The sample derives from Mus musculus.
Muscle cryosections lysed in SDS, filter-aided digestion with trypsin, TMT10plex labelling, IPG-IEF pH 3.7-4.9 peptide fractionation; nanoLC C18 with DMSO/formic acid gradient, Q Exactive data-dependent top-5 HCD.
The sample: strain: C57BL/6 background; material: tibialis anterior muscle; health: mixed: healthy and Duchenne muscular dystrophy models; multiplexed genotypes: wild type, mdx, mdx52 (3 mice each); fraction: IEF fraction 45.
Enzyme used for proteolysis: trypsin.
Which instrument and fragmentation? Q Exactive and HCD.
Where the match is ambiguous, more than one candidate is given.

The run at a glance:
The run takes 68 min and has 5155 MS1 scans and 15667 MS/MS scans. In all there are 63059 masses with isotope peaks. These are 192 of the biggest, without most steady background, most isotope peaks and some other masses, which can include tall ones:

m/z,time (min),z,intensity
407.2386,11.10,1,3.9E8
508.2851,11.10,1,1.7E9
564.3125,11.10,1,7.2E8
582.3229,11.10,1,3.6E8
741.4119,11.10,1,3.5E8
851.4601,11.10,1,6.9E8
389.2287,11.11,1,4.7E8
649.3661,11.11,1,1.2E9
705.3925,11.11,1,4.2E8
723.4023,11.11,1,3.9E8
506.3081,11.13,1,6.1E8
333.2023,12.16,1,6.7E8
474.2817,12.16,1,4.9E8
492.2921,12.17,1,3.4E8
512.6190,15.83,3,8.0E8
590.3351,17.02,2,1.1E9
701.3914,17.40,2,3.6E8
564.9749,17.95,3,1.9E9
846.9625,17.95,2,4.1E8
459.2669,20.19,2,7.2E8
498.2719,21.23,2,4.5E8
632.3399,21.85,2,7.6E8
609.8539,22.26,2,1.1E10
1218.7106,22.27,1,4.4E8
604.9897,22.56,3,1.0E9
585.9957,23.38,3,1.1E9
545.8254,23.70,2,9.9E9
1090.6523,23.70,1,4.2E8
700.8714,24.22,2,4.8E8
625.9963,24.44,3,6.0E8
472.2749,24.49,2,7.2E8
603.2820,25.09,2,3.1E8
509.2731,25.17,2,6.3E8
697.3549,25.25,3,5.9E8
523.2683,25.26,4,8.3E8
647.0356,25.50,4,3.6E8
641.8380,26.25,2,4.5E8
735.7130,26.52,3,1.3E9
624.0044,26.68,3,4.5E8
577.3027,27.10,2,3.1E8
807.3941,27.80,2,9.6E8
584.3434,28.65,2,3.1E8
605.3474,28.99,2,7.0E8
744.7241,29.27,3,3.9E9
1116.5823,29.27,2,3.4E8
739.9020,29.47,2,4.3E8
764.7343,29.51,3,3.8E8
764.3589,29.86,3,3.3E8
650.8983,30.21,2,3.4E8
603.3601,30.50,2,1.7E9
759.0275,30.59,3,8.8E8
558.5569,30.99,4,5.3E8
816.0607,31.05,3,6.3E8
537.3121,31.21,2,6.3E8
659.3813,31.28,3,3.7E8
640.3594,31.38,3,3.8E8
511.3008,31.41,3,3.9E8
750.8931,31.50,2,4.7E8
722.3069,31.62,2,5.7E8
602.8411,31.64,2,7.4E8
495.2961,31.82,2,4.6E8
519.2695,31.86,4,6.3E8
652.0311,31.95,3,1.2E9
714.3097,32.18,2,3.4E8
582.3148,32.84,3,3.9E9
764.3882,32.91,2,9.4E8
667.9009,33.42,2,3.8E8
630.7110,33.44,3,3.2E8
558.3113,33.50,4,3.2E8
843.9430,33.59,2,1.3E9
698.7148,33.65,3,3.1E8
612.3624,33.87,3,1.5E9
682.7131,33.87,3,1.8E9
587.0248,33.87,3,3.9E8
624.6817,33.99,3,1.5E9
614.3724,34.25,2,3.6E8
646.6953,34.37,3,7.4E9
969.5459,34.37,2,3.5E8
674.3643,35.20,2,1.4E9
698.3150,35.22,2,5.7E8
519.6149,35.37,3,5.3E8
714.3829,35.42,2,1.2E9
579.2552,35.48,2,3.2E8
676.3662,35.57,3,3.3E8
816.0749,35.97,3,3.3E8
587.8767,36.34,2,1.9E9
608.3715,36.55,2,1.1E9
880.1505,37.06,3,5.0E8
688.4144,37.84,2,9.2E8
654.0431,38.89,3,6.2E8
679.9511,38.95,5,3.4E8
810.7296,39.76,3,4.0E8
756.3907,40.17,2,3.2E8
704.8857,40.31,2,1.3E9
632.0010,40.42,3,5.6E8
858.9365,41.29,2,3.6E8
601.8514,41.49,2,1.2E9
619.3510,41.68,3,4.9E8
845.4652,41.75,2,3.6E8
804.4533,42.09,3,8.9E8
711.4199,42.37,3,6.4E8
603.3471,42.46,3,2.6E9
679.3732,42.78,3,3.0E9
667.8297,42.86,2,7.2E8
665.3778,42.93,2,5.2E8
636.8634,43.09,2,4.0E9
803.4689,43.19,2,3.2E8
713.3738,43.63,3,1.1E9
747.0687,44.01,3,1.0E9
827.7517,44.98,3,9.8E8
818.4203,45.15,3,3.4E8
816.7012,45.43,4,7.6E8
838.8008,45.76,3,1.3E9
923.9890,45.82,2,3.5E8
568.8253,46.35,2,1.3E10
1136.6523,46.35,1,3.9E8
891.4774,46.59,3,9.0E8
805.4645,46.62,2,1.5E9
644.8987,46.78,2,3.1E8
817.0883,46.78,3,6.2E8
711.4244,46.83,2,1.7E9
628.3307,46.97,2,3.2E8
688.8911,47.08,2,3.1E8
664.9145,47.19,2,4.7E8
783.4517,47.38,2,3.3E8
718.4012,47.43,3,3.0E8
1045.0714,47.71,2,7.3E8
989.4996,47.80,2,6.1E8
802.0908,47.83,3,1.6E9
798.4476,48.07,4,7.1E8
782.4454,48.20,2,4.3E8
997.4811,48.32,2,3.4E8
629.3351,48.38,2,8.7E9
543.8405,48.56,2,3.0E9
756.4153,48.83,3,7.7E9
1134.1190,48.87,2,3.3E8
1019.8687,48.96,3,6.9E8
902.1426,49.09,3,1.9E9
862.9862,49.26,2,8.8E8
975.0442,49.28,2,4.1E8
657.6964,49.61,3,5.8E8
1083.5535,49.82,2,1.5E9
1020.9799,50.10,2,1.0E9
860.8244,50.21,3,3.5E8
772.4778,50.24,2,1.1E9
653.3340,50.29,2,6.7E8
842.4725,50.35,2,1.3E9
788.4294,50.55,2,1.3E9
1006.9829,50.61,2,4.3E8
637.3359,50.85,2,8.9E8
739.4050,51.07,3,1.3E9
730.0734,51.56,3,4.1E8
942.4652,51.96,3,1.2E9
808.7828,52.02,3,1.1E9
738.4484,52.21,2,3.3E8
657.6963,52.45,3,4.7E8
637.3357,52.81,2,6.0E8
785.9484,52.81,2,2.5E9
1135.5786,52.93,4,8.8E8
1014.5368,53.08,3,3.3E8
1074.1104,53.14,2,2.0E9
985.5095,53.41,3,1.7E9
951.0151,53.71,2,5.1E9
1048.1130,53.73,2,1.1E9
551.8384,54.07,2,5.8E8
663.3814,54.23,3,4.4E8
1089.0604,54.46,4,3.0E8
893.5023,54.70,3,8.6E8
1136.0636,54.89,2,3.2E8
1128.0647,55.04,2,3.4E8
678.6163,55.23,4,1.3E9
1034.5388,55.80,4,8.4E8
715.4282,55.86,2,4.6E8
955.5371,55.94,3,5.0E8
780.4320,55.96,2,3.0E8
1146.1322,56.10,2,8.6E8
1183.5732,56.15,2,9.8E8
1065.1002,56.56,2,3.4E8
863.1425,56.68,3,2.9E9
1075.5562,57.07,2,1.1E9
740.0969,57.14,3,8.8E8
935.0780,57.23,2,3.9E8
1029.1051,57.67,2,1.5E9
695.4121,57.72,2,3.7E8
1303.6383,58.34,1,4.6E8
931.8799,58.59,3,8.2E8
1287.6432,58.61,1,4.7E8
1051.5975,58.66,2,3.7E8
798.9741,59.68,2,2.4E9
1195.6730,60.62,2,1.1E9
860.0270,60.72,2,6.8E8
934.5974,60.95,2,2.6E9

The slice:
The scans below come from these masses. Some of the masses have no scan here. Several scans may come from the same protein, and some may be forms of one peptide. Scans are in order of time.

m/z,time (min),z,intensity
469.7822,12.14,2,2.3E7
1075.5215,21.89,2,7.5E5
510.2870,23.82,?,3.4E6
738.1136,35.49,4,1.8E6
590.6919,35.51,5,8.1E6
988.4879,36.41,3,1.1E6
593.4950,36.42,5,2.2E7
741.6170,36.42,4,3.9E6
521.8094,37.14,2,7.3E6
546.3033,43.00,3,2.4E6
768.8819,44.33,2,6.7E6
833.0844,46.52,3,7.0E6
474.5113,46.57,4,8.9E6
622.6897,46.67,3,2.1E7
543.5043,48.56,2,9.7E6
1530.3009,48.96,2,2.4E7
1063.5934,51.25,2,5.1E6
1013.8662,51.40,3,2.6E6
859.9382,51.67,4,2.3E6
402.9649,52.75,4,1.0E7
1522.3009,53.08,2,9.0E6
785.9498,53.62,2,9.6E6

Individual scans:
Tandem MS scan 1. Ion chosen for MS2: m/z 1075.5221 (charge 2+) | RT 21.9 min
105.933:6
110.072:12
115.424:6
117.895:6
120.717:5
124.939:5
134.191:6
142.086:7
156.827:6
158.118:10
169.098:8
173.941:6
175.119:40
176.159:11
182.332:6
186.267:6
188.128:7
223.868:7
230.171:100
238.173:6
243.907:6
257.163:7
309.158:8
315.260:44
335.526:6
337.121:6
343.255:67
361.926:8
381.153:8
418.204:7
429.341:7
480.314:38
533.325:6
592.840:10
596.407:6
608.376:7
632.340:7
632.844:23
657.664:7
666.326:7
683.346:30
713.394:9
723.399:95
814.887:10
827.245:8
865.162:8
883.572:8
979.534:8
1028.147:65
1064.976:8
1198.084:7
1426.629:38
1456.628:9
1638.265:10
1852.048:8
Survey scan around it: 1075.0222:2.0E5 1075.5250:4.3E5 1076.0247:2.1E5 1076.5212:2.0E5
Fragment ions:
175.119 → y1+
418.204 → y4+
683.346 → y7+
1426.629 → y13+
343.255 → b1+
480.314 → b2+
608.376 → b3+
723.399 → b4+
666.326 → y7-NH3+
315.260 → a1+
169.098 → internal PA
381.153 → internal HQD
110.072 → H immonium
230.171 → tag ion
What it could be: {"[TMT6plex]-LHQDPTQEC[Carbamidomethyl]QPPAAGDR at M+1": "90%"}
Protein: TBC1 domain family member 9B (Tbc1d9b, Q5SVR0)

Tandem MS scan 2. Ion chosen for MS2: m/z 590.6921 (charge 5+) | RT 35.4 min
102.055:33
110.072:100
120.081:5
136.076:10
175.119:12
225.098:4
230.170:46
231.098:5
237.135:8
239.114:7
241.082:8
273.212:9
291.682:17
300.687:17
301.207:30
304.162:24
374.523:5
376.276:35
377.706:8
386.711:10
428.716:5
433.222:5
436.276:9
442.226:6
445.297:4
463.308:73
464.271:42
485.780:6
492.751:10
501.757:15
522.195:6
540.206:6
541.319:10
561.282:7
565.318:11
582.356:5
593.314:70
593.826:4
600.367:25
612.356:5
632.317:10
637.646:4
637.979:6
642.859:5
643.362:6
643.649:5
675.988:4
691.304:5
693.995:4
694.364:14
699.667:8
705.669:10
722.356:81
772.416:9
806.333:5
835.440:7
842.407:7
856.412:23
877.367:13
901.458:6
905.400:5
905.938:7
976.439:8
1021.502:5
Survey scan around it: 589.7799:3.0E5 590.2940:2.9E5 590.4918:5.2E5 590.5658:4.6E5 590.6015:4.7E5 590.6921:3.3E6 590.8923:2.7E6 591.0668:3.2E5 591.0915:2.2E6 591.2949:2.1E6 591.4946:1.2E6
Fragment ions:
376.276 → y1+
463.308 → y2+
600.367 → y3+
300.687 → y3++
772.416 → y5+
386.711 → y5++
901.458 → y6+
501.757 → y7++
643.649 → y14+++
705.669 → y16+++
301.207 → b1+
464.271 → b2+
593.314 → b3+
722.356 → b4+
835.440 → b5+
1021.502 → b7+
856.412 → b12++
905.938 → b13++
445.297 → y2-H2O+
582.356 → y3-H2O+
291.682 → y3-H2O++
377.706 → y5-H2O++
442.226 → y6-H2O++
492.751 → y7-H2O++
561.282 → y8-H2O++
273.212 → a1+
436.276 → a2+
565.318 → a3+
694.364 → a4+
225.098 → internal HS
231.098 → internal TE
237.135 → internal VH
239.114 → internal HT
433.222 → internal ERF
102.055 → E immonium
110.072 → H immonium
120.081 → F immonium
136.076 → Y immonium
230.170 → tag ion
What it could be: {"[TMT6plex]-AYEEIADEERFEVHTEGDHSK[TMT6plex]": "99%"}
Protein: Myomesin 2 (Myom2, Q14BI5)

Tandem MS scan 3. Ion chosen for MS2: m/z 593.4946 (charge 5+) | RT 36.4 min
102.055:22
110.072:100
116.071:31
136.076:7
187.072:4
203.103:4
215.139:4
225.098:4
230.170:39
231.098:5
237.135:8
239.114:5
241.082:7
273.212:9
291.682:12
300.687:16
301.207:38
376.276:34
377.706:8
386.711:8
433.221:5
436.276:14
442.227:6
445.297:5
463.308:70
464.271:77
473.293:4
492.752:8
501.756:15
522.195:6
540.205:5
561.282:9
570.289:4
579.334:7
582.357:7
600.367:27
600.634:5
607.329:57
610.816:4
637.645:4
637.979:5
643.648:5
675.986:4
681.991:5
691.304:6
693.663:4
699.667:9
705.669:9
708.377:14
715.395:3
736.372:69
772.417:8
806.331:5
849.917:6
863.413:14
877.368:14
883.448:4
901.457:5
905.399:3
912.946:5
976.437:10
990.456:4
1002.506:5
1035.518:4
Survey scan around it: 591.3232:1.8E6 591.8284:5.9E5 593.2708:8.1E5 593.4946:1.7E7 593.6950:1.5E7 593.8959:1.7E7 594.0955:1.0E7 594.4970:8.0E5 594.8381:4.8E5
Relative to scan 2, this peptide measures about 14.01 Da heavier. The peaks in common include that scan's y3+, y3++, y5+, y5++, y6+, y7++, y14+++ and y16+++. Shifted by that mass, divided by the ion's charge: scan 2's b3+ to 607.329, b4+ to 736.372, b7+ to 1035.518, b12++ to 863.413, b13++ to 912.946.
Fragment ions:
376.276 → y1+
463.308 → y2+
600.367 → y3+
300.687 → y3++
715.395 → y4+
772.417 → y5+
386.711 → y5++
901.457 → y6+
1002.506 → y7+
501.756 → y7++
570.289 → y8++
600.634 → y13+++
643.648 → y14+++
681.991 → y15+++
705.669 → y16+++
301.207 → b1+
464.271 → b2+
607.329 → b3+
736.372 → b4+
1035.518 → b7+
863.413 → b12++
912.946 → b13++
445.297 → y2-H2O+
582.357 → y3-H2O+
291.682 → y3-H2O++
377.706 → y5-H2O++
883.448 → y6-H2O+
442.227 → y6-H2O++
492.752 → y7-H2O++
561.282 → y8-H2O++
610.816 → y9-H2O++
273.212 → a1+
436.276 → a2+
579.334 → a3+
708.377 → a4+
187.072 → internal AD
203.103 → internal TE-CO
225.098 → internal HS
231.098 → internal TE
237.135 → internal VH
239.114 → internal HT
433.221 → internal ERF
102.055 → E immonium
110.072 → H immonium
136.076 → Y immonium
230.170 → tag ion
What it could be: {"[TMT6plex]-AYE[Methyl]EIADEERFEVHTEGDHSK[TMT6plex]": "90%"}
Protein: Myomesin 2 (Myom2, Q14BI5)

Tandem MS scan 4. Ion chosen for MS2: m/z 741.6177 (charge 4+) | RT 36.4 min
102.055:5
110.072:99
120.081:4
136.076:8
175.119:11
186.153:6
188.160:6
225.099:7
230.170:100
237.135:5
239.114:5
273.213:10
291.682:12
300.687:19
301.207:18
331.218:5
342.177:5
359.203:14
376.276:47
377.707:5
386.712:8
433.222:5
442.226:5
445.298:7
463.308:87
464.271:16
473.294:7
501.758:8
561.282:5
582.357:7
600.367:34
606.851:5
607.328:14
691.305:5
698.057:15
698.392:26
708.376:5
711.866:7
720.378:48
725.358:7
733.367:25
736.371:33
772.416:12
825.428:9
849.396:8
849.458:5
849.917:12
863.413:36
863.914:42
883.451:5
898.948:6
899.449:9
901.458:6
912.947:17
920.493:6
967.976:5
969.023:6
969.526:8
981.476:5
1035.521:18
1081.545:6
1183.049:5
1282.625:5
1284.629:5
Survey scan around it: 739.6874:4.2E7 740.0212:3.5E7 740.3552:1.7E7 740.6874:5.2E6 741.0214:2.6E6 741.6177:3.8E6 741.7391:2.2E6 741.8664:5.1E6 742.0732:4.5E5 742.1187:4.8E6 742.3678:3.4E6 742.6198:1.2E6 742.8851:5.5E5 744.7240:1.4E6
Same neutral mass as scan 3, at another charge and at about the same time. The peaks in common include that scan's y1+, y2+, y3+, y3++, y5+, y5++, y6+ and y7++.
Fragment ions:
376.276 → y1+
463.308 → y2+
600.367 → y3+
300.687 → y3++
772.416 → y5+
386.712 → y5++
901.458 → y6+
501.758 → y7++
301.207 → b1+
464.271 → b2+
607.328 → b3+
736.371 → b4+
849.458 → b5+
920.493 → b6+
1035.521 → b7+
725.358 → b10++
863.413 → b12++
912.947 → b13++
981.476 → b14++
445.298 → y2-H2O+
582.357 → y3-H2O+
291.682 → y3-H2O++
377.707 → y5-H2O++
883.451 → y6-H2O+
442.226 → y6-H2O++
561.282 → y8-H2O++
273.213 → a1+
708.376 → a4+
225.099 → internal HS
237.135 → internal VH
239.114 → internal HT
433.222 → internal ERF
102.055 → E immonium
110.072 → H immonium
120.081 → F immonium
136.076 → Y immonium
230.170 → tag ion
863.914 → b12++ isotope
What it could be: {"[TMT6plex]-AYE[Methyl]EIADEERFEVHTEGDHSK[TMT6plex]": "90%"}
Protein: Myomesin 2 (Myom2, Q14BI5)

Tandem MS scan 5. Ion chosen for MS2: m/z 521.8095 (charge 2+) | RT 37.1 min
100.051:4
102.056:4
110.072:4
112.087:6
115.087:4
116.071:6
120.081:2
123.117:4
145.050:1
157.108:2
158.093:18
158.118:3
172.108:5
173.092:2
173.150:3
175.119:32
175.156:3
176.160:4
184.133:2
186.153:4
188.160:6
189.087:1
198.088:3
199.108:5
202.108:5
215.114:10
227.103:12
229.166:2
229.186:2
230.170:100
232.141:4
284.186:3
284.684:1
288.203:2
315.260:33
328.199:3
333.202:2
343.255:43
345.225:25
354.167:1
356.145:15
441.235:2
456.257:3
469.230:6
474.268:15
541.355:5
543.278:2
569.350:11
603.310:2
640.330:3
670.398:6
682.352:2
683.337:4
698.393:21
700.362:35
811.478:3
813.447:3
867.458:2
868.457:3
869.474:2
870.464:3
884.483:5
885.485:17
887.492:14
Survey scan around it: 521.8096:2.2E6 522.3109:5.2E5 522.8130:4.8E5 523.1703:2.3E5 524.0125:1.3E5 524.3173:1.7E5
Fragment ions:
175.119 → y1+
232.141 → y2+
345.225 → y3+
474.268 → y4+
603.310 → y5+
700.362 → y6+
343.255 → b1+
569.350 → b3+
698.393 → b4+
811.478 → b5+
157.108 → y1-H2O+
158.093 → y1-NH3+
215.114 → y2-NH3+
328.199 → y3-NH3+
456.257 → y4-H2O+
682.352 → y6-H2O+
683.337 → y6-NH3+
315.260 → a1+
541.355 → a3+
670.398 → a4+
199.108 → internal PE-CO
227.103 → internal PE
356.145 → internal PEE
469.230 → internal PEEL
102.056 → E immonium
112.087 → R-NH3 immonium
230.170 → tag ion
What it could be: {"[TMT6plex]-LPEELGR": "90%", "[TMT6plex]-IPEELGR": "5%", "[TMT6plex]-LPEEIGR": "5%"}
Protein: Spectrin beta chain, non-erythrocytic 1 (Sptbn1, Q62261) (or a close relative)

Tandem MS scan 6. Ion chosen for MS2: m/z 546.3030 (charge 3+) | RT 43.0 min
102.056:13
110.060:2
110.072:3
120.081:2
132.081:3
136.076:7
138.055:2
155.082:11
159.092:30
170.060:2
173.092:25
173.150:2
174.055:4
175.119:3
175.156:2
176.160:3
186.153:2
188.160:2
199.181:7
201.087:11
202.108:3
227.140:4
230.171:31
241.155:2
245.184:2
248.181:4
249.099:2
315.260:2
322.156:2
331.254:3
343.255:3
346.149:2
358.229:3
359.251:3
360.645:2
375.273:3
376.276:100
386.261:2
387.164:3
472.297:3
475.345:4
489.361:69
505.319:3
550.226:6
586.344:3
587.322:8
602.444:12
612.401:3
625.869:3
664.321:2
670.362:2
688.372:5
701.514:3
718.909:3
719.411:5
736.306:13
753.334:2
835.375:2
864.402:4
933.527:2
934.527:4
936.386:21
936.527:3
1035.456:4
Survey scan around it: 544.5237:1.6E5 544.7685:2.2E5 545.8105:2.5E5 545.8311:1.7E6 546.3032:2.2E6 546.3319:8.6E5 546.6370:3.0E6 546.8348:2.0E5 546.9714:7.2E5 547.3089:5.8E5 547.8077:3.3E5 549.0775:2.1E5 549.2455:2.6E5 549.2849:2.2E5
Fragment ions:
376.276 → y1+
489.361 → y2+
245.184 → y2++
602.444 → y3+
701.514 → y4+
625.869 → y8++
718.909 → y9++
201.087 → b2+
387.164 → b3+
550.226 → b4+
936.386 → b7+
1035.456 → b8+
359.251 → y1-NH3+
173.092 → a2+
102.056 → E immonium
136.076 → Y immonium
159.092 → W immonium
230.171 → tag ion
What it could be: {"AEWYRDDVLLK[TMT6plex]": "99%"}
Protein: Myomesin 2 (Myom2, Q14BI5)

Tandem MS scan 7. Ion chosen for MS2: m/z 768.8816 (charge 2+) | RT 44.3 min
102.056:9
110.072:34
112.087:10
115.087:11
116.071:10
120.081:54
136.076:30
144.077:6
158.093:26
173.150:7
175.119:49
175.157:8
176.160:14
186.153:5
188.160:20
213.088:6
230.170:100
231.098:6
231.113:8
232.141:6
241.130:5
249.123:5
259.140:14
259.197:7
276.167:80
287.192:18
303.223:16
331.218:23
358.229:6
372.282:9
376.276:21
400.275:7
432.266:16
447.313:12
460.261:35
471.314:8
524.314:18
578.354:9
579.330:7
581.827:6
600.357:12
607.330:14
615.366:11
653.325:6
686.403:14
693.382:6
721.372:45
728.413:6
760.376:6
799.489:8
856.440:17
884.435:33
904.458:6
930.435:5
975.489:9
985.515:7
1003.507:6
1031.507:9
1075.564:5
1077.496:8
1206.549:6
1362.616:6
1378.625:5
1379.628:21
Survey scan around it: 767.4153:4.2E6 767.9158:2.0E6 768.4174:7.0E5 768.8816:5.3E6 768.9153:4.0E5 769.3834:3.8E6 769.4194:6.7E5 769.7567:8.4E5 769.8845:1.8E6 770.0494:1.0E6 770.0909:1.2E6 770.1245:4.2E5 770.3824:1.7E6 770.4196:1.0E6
Fragment ions:
175.119 → y1+
276.167 → y2+
653.325 → y5+
930.435 → y7+
1077.496 → y8+
1206.549 → y9+
331.218 → b1+
460.261 → b2+
607.330 → b3+
721.372 → b4+
884.435 → b5+
1031.507 → b6+
158.093 → y1-NH3+
259.140 → y2-NH3+
303.223 → a1+
432.266 → a2+
579.330 → a3+
693.382 → a4+
856.440 → a5+
1003.507 → a6+
213.088 → internal TE-H2O
231.098 → internal TE
231.113 → internal FT-H2O
249.123 → internal FT
102.056 → E immonium
112.087 → R-NH3 immonium
120.081 → F immonium
136.076 → Y immonium
230.170 → tag ion
What it could be: {"[TMT6plex]-TEFNYFTETR": "99%"}
Protein: Protein prune homolog 2 (Prune2, Q52KR3)

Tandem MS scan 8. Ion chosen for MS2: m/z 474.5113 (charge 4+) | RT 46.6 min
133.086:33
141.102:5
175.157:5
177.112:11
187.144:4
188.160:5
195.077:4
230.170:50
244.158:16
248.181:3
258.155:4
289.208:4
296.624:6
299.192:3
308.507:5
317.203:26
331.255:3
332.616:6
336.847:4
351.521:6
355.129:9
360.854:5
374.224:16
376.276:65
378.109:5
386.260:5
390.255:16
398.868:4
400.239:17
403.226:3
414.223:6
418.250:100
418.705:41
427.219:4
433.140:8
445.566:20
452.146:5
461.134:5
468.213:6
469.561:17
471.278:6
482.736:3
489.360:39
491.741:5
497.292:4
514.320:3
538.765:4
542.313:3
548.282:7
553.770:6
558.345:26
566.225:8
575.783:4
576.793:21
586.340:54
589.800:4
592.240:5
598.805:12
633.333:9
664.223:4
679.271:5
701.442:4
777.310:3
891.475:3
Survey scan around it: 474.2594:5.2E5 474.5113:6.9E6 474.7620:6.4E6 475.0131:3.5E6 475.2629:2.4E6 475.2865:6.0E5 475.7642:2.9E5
Fragment ions:
376.276 → y1+
489.360 → y2+
427.219 → y5++
491.741 → y6++
548.282 → y7++
598.805 → y8++
317.203 → b1+
418.250 → b2+
586.340 → b4+
418.705 → y5-NH3++
482.736 → y6-H2O++
589.800 → y8-H2O++
400.239 → b2-H2O+
497.292 → b3-H2O+
289.208 → a1+
390.255 → a2+
558.345 → a4+
230.170 → tag ion
What it could be: {"[TMT6plex]-STPAITLENPDIK[TMT6plex] plus a calcium ion in place of two protons (+37.947 Da), site not determined": "90%"}
Protein: NADH-cytochrome b5 reductase 3 (Cyb5r3, Q9DCN2)

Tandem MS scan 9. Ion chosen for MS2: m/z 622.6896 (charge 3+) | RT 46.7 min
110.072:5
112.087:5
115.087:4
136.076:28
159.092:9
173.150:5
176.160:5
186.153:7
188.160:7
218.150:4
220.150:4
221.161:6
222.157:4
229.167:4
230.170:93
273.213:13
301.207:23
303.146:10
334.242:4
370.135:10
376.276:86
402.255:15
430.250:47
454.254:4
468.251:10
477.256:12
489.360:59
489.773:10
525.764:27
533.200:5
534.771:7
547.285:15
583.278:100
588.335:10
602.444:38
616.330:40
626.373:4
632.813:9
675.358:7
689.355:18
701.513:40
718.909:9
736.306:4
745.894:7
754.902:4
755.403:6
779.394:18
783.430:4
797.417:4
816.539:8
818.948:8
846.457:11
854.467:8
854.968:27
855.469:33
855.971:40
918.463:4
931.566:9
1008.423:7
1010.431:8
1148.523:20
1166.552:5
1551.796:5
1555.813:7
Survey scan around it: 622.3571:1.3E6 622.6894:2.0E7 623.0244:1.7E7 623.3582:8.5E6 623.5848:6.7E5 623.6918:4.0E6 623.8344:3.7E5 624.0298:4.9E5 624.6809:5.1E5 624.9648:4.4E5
Relative to scan 6, this peptide measures about 229.16 Da heavier. Shared peaks include scan 6's y1+, y2+, y3+, y4+ and y9++. Moved by the same mass: scan 6's b2+ to 430.250, b3+ to 616.330, b4+ to 779.394.
Fragment ions:
376.276 → y1+
489.360 → y2+
602.444 → y3+
701.513 → y4+
816.539 → y5+
931.566 → y6+
718.909 → y9++
783.430 → y10++
301.207 → b1+
430.250 → b2+
616.330 → b3+
779.394 → b4+
468.251 → b5++
525.764 → b6++
583.278 → b7++
632.813 → b8++
689.355 → b9++
745.894 → b10++
918.463 → b5-NH3+
1148.523 → b7-NH3+
273.213 → a1+
402.255 → a2+
588.335 → a3+
112.087 → R-NH3 immonium
136.076 → Y immonium
159.092 → W immonium
230.170 → tag ion
What it could be: {"[TMT6plex]-AEWYRDDVLLK[TMT6plex]": "99%"}
Protein: Myomesin 2 (Myom2, Q14BI5)

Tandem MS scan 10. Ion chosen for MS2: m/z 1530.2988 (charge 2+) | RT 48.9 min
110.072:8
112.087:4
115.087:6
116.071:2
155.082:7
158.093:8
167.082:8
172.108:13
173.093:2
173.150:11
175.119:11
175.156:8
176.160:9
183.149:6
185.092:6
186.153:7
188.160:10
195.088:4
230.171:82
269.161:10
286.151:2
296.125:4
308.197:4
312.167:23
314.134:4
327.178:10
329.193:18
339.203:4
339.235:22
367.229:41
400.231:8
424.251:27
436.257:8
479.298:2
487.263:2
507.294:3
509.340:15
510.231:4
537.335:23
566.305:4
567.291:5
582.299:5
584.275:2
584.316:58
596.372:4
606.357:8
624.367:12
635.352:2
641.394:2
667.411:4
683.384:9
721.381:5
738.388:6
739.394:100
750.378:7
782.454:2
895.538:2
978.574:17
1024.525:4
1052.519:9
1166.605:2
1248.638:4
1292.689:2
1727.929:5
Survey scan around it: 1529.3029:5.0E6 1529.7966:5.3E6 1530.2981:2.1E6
Fragment ions:
175.119 → y1+
329.193 → y3+
400.231 → y4+
487.263 → y5+
584.316 → y6+
683.384 → y7+
782.454 → y8+
895.538 → y9+
367.229 → b1+
424.251 → b2+
537.335 → b3+
624.367 → b4+
739.394 → b5+
1052.519 → b8+
158.093 → y1-NH3+
312.167 → y3-NH3+
566.305 → y6-H2O+
567.291 → y6-NH3+
978.574 → y10-CH4SO+
1292.689 → y13-CH4SO+
606.357 → b4-H2O+
721.381 → b5-H2O+
1248.638 → b10-H2O+
339.235 → a1+
509.340 → a3+
596.372 → a4+
1024.525 → a8+
155.082 → internal PG
167.082 → internal PS-H2O
185.092 → internal PS
296.125 → internal PSE-H2O
308.197 → internal PPI
314.134 → internal PSE
339.203 → internal PIQ
436.257 → internal PPIQ
507.294 → internal PPIQA
635.352 → internal PPIQAQ
110.072 → H immonium
112.087 → R-NH3 immonium
230.171 → tag ion
What it could be: {"[TMT6plex]-HGLSDPSEITPPIQAQDM[Oxidation]IVVPSAPGR at M+2": "75%", "[TMT6plex]-HGLSDPSEITP[Oxidation]PIQAQDMIVVPSAPGR at M+2": "5%", "[TMT6plex]-HGLSDPSEITPP[Oxidation]IQAQDMIVVPSAPGR at M+2": "5%", "[TMT6plex]-HGLSDPSEITPPIQAQ[Deamidated]DM[Oxidation]IVVPSAPGR at M+1": "5%"}
Protein: Myomesin 2 (Myom2, Q14BI5)

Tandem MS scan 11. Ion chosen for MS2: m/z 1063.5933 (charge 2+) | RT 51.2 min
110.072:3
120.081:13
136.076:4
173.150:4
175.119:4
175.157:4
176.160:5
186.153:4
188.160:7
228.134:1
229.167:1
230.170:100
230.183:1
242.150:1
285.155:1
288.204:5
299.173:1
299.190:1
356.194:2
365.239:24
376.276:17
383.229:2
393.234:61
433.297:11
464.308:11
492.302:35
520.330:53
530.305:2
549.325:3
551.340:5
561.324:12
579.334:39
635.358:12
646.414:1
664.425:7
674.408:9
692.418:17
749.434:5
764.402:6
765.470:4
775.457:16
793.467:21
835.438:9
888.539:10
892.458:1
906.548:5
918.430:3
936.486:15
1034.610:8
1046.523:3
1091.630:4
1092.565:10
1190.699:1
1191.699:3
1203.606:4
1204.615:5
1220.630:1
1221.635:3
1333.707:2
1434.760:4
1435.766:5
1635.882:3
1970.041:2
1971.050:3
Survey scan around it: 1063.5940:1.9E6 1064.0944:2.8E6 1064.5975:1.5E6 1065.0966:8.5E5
Fragment ions:
376.276 → y1+
433.297 → y2+
520.330 → y3+
635.358 → y4+
764.402 → y5+
835.438 → y6+
936.486 → y7+
1092.565 → y9+
1220.630 → y10+
1333.707 → y11+
1434.760 → y12+
393.234 → b1+
492.302 → b2+
579.334 → b3+
692.418 → b4+
793.467 → b5+
906.548 → b6+
1034.610 → b7+
1091.630 → b8+
1190.699 → b9+
1203.606 → y10-NH3+
561.324 → b3-H2O+
674.408 → b4-H2O+
775.457 → b5-H2O+
888.539 → b6-H2O+
365.239 → a1+
464.308 → a2+
551.340 → a3+
664.425 → a4+
765.470 → a5+
242.150 → internal IQ
285.155 → internal QGV
299.173 → internal IQG
136.076 → Y immonium
230.170 → tag ion
1204.615 → y10-NH3+ isotope
1435.766 → y12+ isotope
What it could be: {"[TMT6plex]-YVSLTIQGVTAEDSGK[TMT6plex]": "99%"}
Protein: Myomesin 2 (Myom2, Q14BI5)

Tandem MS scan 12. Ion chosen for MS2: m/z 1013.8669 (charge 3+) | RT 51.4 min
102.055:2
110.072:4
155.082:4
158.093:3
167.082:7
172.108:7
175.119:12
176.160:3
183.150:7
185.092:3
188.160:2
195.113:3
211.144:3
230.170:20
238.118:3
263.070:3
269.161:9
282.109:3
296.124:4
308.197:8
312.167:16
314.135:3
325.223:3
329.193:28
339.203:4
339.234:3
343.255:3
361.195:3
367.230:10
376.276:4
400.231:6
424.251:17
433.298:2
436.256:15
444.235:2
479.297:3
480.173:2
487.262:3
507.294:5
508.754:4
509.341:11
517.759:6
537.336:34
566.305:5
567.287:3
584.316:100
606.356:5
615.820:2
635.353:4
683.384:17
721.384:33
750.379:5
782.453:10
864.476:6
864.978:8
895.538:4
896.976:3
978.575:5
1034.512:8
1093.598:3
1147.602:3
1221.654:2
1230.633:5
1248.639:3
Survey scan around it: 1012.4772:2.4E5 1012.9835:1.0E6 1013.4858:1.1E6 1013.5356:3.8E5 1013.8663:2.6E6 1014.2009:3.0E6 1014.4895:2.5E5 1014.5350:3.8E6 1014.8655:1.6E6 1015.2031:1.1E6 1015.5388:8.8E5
Fragment ions:
175.119 → y1+
329.193 → y3+
400.231 → y4+
487.262 → y5+
584.316 → y6+
683.384 → y7+
782.453 → y8+
895.538 → y9+
367.230 → b1+
424.251 → b2+
537.336 → b3+
721.384 → b5+
361.195 → b5++
1034.512 → b8+
517.759 → b8++
1147.602 → b9+
1248.639 → b10+
158.093 → y1-NH3+
312.167 → y3-NH3+
566.305 → y6-H2O+
567.287 → y6-NH3+
978.575 → y10-CH4SO+
1093.598 → y11-CH4SO+
1221.654 → y12-CH4SO+
606.356 → b4-H2O+
444.235 → b7-H2O++
508.754 → b8-H2O++
1230.633 → b10-H2O+
615.820 → b10-H2O++
339.234 → a1+
509.341 → a3+
155.082 → internal PG
167.082 → internal PS-H2O
183.150 → internal PI-CO
185.092 → internal PS
195.113 → internal PP
211.144 → internal PI
263.070 → internal DM[Oxidation]
282.109 → internal SD[Dehydrated]P
296.124 → internal PSE-H2O
308.197 → internal PPI
314.135 → internal PSE
339.203 → internal PIQ
436.256 → internal PPIQ
507.294 → internal PPIQA
635.353 → internal PPIQAQ
102.055 → E immonium
110.072 → H immonium
230.170 → tag ion
What it could be: {"[TMT6plex]-HGLSD[Dehydrated]PSEITPPIQAQDM[Oxidation]IVVPSAPGR": "70%", "[TMT6plex]-HGLS[Dehydrated]DPSEITPPIQAQDM[Oxidation]IVVPSAPGR": "15%", "something unlisted": "15%"}
Protein: Myomesin 2 (Myom2, Q14BI5)

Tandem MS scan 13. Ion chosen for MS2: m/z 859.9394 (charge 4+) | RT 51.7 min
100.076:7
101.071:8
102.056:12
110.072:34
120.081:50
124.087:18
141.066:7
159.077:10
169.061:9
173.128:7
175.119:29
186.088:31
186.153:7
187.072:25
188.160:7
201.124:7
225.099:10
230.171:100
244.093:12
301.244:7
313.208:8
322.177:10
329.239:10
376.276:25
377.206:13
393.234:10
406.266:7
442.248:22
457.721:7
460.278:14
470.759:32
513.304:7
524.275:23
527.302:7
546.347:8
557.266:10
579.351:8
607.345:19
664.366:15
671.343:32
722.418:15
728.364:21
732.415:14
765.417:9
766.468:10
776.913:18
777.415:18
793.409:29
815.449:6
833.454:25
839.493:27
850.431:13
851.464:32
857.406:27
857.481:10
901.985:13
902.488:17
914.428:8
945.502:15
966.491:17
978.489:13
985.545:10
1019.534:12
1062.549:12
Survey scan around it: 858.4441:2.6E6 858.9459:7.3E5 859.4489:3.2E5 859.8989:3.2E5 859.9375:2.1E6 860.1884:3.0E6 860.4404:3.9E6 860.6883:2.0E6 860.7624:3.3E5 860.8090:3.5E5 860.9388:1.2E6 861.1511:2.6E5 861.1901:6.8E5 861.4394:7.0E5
Fragment ions:
175.119 → y1+
722.418 → y6+
851.464 → y7+
966.491 → y8+
776.913 → y11++
833.454 → y12++
901.985 → y13++
945.502 → y14++
1062.549 → y16++
377.206 → b1+
524.275 → b2+
671.343 → b3+
728.364 → b4+
857.406 → b5+
914.428 → b6+
460.278 → b2-CH4SO+
607.345 → b3-CH4SO+
664.366 → b4-CH4SO+
793.409 → b5-CH4SO+
850.431 → b6-CH4SO+
978.489 → b7-CH4SO+
244.093 → internal GEG
101.071 → Q immonium
102.056 → E immonium
110.072 → H immonium
120.081 → F immonium
230.171 → tag ion
777.415 → y11++ isotope
902.488 → y13++ isotope
What it could be: {"[TMT6plex]-M[Oxidation]FFGEGQASLSFSHLNK[TMT6plex]DDEGLYTLR": "99%"}
Protein: Myomesin 2 (Myom2, Q14BI5)

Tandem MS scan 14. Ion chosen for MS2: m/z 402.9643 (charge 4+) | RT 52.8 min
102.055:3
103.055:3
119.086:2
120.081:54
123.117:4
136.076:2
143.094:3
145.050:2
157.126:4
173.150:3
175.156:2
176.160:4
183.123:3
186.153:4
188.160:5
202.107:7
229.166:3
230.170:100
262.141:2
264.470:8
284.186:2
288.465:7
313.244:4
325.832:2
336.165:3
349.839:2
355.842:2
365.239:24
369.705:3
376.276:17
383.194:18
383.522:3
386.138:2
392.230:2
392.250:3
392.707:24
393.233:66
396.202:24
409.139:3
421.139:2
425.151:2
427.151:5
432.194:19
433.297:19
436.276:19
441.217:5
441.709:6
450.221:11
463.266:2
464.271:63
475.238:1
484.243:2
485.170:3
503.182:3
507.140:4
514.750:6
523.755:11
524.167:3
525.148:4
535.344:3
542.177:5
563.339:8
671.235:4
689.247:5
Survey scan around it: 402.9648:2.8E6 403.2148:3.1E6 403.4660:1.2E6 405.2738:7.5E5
Fragment ions:
376.276 → y1+
433.297 → y2+
336.165 → y4++
392.707 → y5++
450.221 → y6++
523.755 → y7++
393.233 → b1+
464.271 → b2+
563.339 → b3+
441.217 → y6-H2O++
441.709 → y6-NH3++
514.750 → y7-H2O++
365.239 → a1+
436.276 → a2+
535.344 → a3+
409.139 → internal LAE[Cation:Ca]G
120.081 → F immonium
136.076 → Y immonium
230.170 → tag ion
What it could be: {"[TMT6plex]-YAVFDLAEGK[TMT6plex] with a calcium ion in place of two protons (+37.947 Da); the site is not settled": "90%"}
Protein: Myomesin 2 (Myom2, Q14BI5)

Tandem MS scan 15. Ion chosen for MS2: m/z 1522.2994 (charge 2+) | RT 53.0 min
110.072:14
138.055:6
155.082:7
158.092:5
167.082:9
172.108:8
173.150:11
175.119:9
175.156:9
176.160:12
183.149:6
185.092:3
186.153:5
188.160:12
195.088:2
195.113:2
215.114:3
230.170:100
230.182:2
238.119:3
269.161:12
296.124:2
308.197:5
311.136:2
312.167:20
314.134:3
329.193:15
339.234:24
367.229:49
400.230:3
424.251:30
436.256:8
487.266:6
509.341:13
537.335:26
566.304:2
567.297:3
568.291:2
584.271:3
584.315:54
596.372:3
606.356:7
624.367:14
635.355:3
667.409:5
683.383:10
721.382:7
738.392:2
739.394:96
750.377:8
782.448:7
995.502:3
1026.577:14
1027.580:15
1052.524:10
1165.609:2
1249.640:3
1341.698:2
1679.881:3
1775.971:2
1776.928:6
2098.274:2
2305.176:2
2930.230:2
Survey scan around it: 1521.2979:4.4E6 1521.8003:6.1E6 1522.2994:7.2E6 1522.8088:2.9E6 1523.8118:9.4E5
Fragment ions:
175.119 → y1+
329.193 → y3+
400.230 → y4+
487.266 → y5+
584.315 → y6+
683.383 → y7+
782.448 → y8+
1026.577 → y10+
1679.881 → y16+
1776.928 → y17+
367.229 → b1+
424.251 → b2+
537.335 → b3+
624.367 → b4+
739.394 → b5+
1052.524 → b8+
1165.609 → b9+
158.092 → y1-NH3+
215.114 → y2-NH3+
312.167 → y3-NH3+
566.304 → y6-H2O+
606.356 → b4-H2O+
721.382 → b5-H2O+
339.234 → a1+
509.341 → a3+
596.372 → a4+
155.082 → internal PG
167.082 → internal PS-H2O
185.092 → internal PS
195.113 → internal PP
296.124 → internal PSE-H2O
308.197 → internal PPI
314.134 → internal PSE
436.256 → internal PPIQ
110.072 → H immonium
230.170 → tag ion
1027.580 → y10+ isotope
What it could be: {"[TMT6plex]-HGLSDPSEITPPIQAQ[Deamidated]DMIVVPSAPGR at M+1": "80%", "[TMT6plex]-HGLSDPSEITPPIQ[Deamidated]AQDMIVVPSAPGR at M+1": "10%"}
Protein: Myomesin 2 (Myom2, Q14BI5)

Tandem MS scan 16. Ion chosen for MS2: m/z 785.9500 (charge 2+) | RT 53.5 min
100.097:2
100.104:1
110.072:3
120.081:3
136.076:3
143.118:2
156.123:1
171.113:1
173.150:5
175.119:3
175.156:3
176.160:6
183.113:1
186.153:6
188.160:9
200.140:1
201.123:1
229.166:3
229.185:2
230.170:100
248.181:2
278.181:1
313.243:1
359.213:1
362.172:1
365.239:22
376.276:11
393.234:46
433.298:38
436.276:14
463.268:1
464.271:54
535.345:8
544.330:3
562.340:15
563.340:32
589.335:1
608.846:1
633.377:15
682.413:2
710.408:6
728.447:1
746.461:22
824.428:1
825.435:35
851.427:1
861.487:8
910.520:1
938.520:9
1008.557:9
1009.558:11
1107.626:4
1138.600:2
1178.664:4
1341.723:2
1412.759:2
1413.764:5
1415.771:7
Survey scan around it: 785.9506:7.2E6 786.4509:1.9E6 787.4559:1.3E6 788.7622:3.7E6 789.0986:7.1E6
Relative to scan 14, this peptide measures about 37.94 Da lighter. The peaks in common include scan 14's b1+, b2+, b3+, y1+ and y2+.
Fragment ions:
376.276 → y1+
433.298 → y2+
562.340 → y3+
633.377 → y4+
746.461 → y5+
861.487 → y6+
1008.557 → y7+
1107.626 → y8+
1178.664 → y9+
393.234 → b1+
464.271 → b2+
563.340 → b3+
710.408 → b4+
825.435 → b5+
938.520 → b6+
1009.558 → b7+
1138.600 → b8+
544.330 → y3-H2O+
728.447 → y5-H2O+
365.239 → a1+
436.276 → a2+
535.345 → a3+
682.413 → a4+
910.520 → a6+
143.118 → internal AV-CO
171.113 → internal AV
362.172 → internal VFD
120.081 → F immonium
136.076 → Y immonium
230.170 → tag ion
What it could be: {"[TMT6plex]-YAVFDLAEGK[TMT6plex]": "99%"}
Protein: Myomesin 2 (Myom2, Q14BI5)

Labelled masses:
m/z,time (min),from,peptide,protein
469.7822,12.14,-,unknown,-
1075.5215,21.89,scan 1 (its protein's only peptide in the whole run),[TMT6plex]-LHQDPTQEC[Carbamidomethyl]QPPAAGDR at M+1,Tbc1d9b (rests on one peptide)
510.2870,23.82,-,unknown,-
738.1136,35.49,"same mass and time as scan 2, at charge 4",[TMT6plex]-AYEEIADEERFEVHTEGDHSK[TMT6plex],Myom2
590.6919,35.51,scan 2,[TMT6plex]-AYEEIADEERFEVHTEGDHSK[TMT6plex],Myom2
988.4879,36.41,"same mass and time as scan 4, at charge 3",[TMT6plex]-AYE[Methyl]EIADEERFEVHTEGDHSK[TMT6plex],Myom2
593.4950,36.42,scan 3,[TMT6plex]-AYE[Methyl]EIADEERFEVHTEGDHSK[TMT6plex],Myom2
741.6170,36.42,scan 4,[TMT6plex]-AYE[Methyl]EIADEERFEVHTEGDHSK[TMT6plex],Myom2
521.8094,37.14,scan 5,[TMT6plex]-LPEELGR,Sptbn1 (or a close relative)
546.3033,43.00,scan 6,AEWYRDDVLLK[TMT6plex],Myom2
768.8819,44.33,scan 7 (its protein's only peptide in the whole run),[TMT6plex]-TEFNYFTETR,Prune2 (rests on one peptide)
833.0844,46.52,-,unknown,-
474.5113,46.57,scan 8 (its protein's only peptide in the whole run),[TMT6plex]-STPAITLENPDIK[TMT6plex] with a calcium ion in place of two protons (+37.947 Da) (unlocalised),Cyb5r3 (rests on one peptide)
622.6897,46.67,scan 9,[TMT6plex]-AEWYRDDVLLK[TMT6plex],Myom2
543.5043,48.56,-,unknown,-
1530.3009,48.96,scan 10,[TMT6plex]-HGLSDPSEITPPIQAQDM[Oxidation]IVVPSAPGR at M+2 (modification uncertain),Myom2
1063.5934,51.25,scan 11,[TMT6plex]-YVSLTIQGVTAEDSGK[TMT6plex],Myom2
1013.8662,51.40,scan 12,[TMT6plex]-HGLSD[Dehydrated]PSEITPPIQAQDM[Oxidation]IVVPSAPGR (site uncertain),Myom2
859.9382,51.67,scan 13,[TMT6plex]-M[Oxidation]FFGEGQASLSFSHLNK[TMT6plex]DDEGLYTLR,Myom2
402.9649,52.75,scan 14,[TMT6plex]-YAVFDLAEGK[TMT6plex] + a calcium ion in place of two protons (+37.947 Da) (site open),Myom2
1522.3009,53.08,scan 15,[TMT6plex]-HGLSDPSEITPPIQAQ[Deamidated]DMIVVPSAPGR at M+1 (uncertain),Myom2
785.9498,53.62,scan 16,[TMT6plex]-YAVFDLAEGK[TMT6plex],Myom2

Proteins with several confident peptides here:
- Scans 2, 3, 4, 6, 9, 10, 11, 12, 13, 14, 15 and 16: 6 peptides of Myomesin 2 (Myom2, Q14BI5). These scans cover residues 314-324, 331-356, 570-579, 591-617, 946-966 and 1400-1415 of its 1463 residues.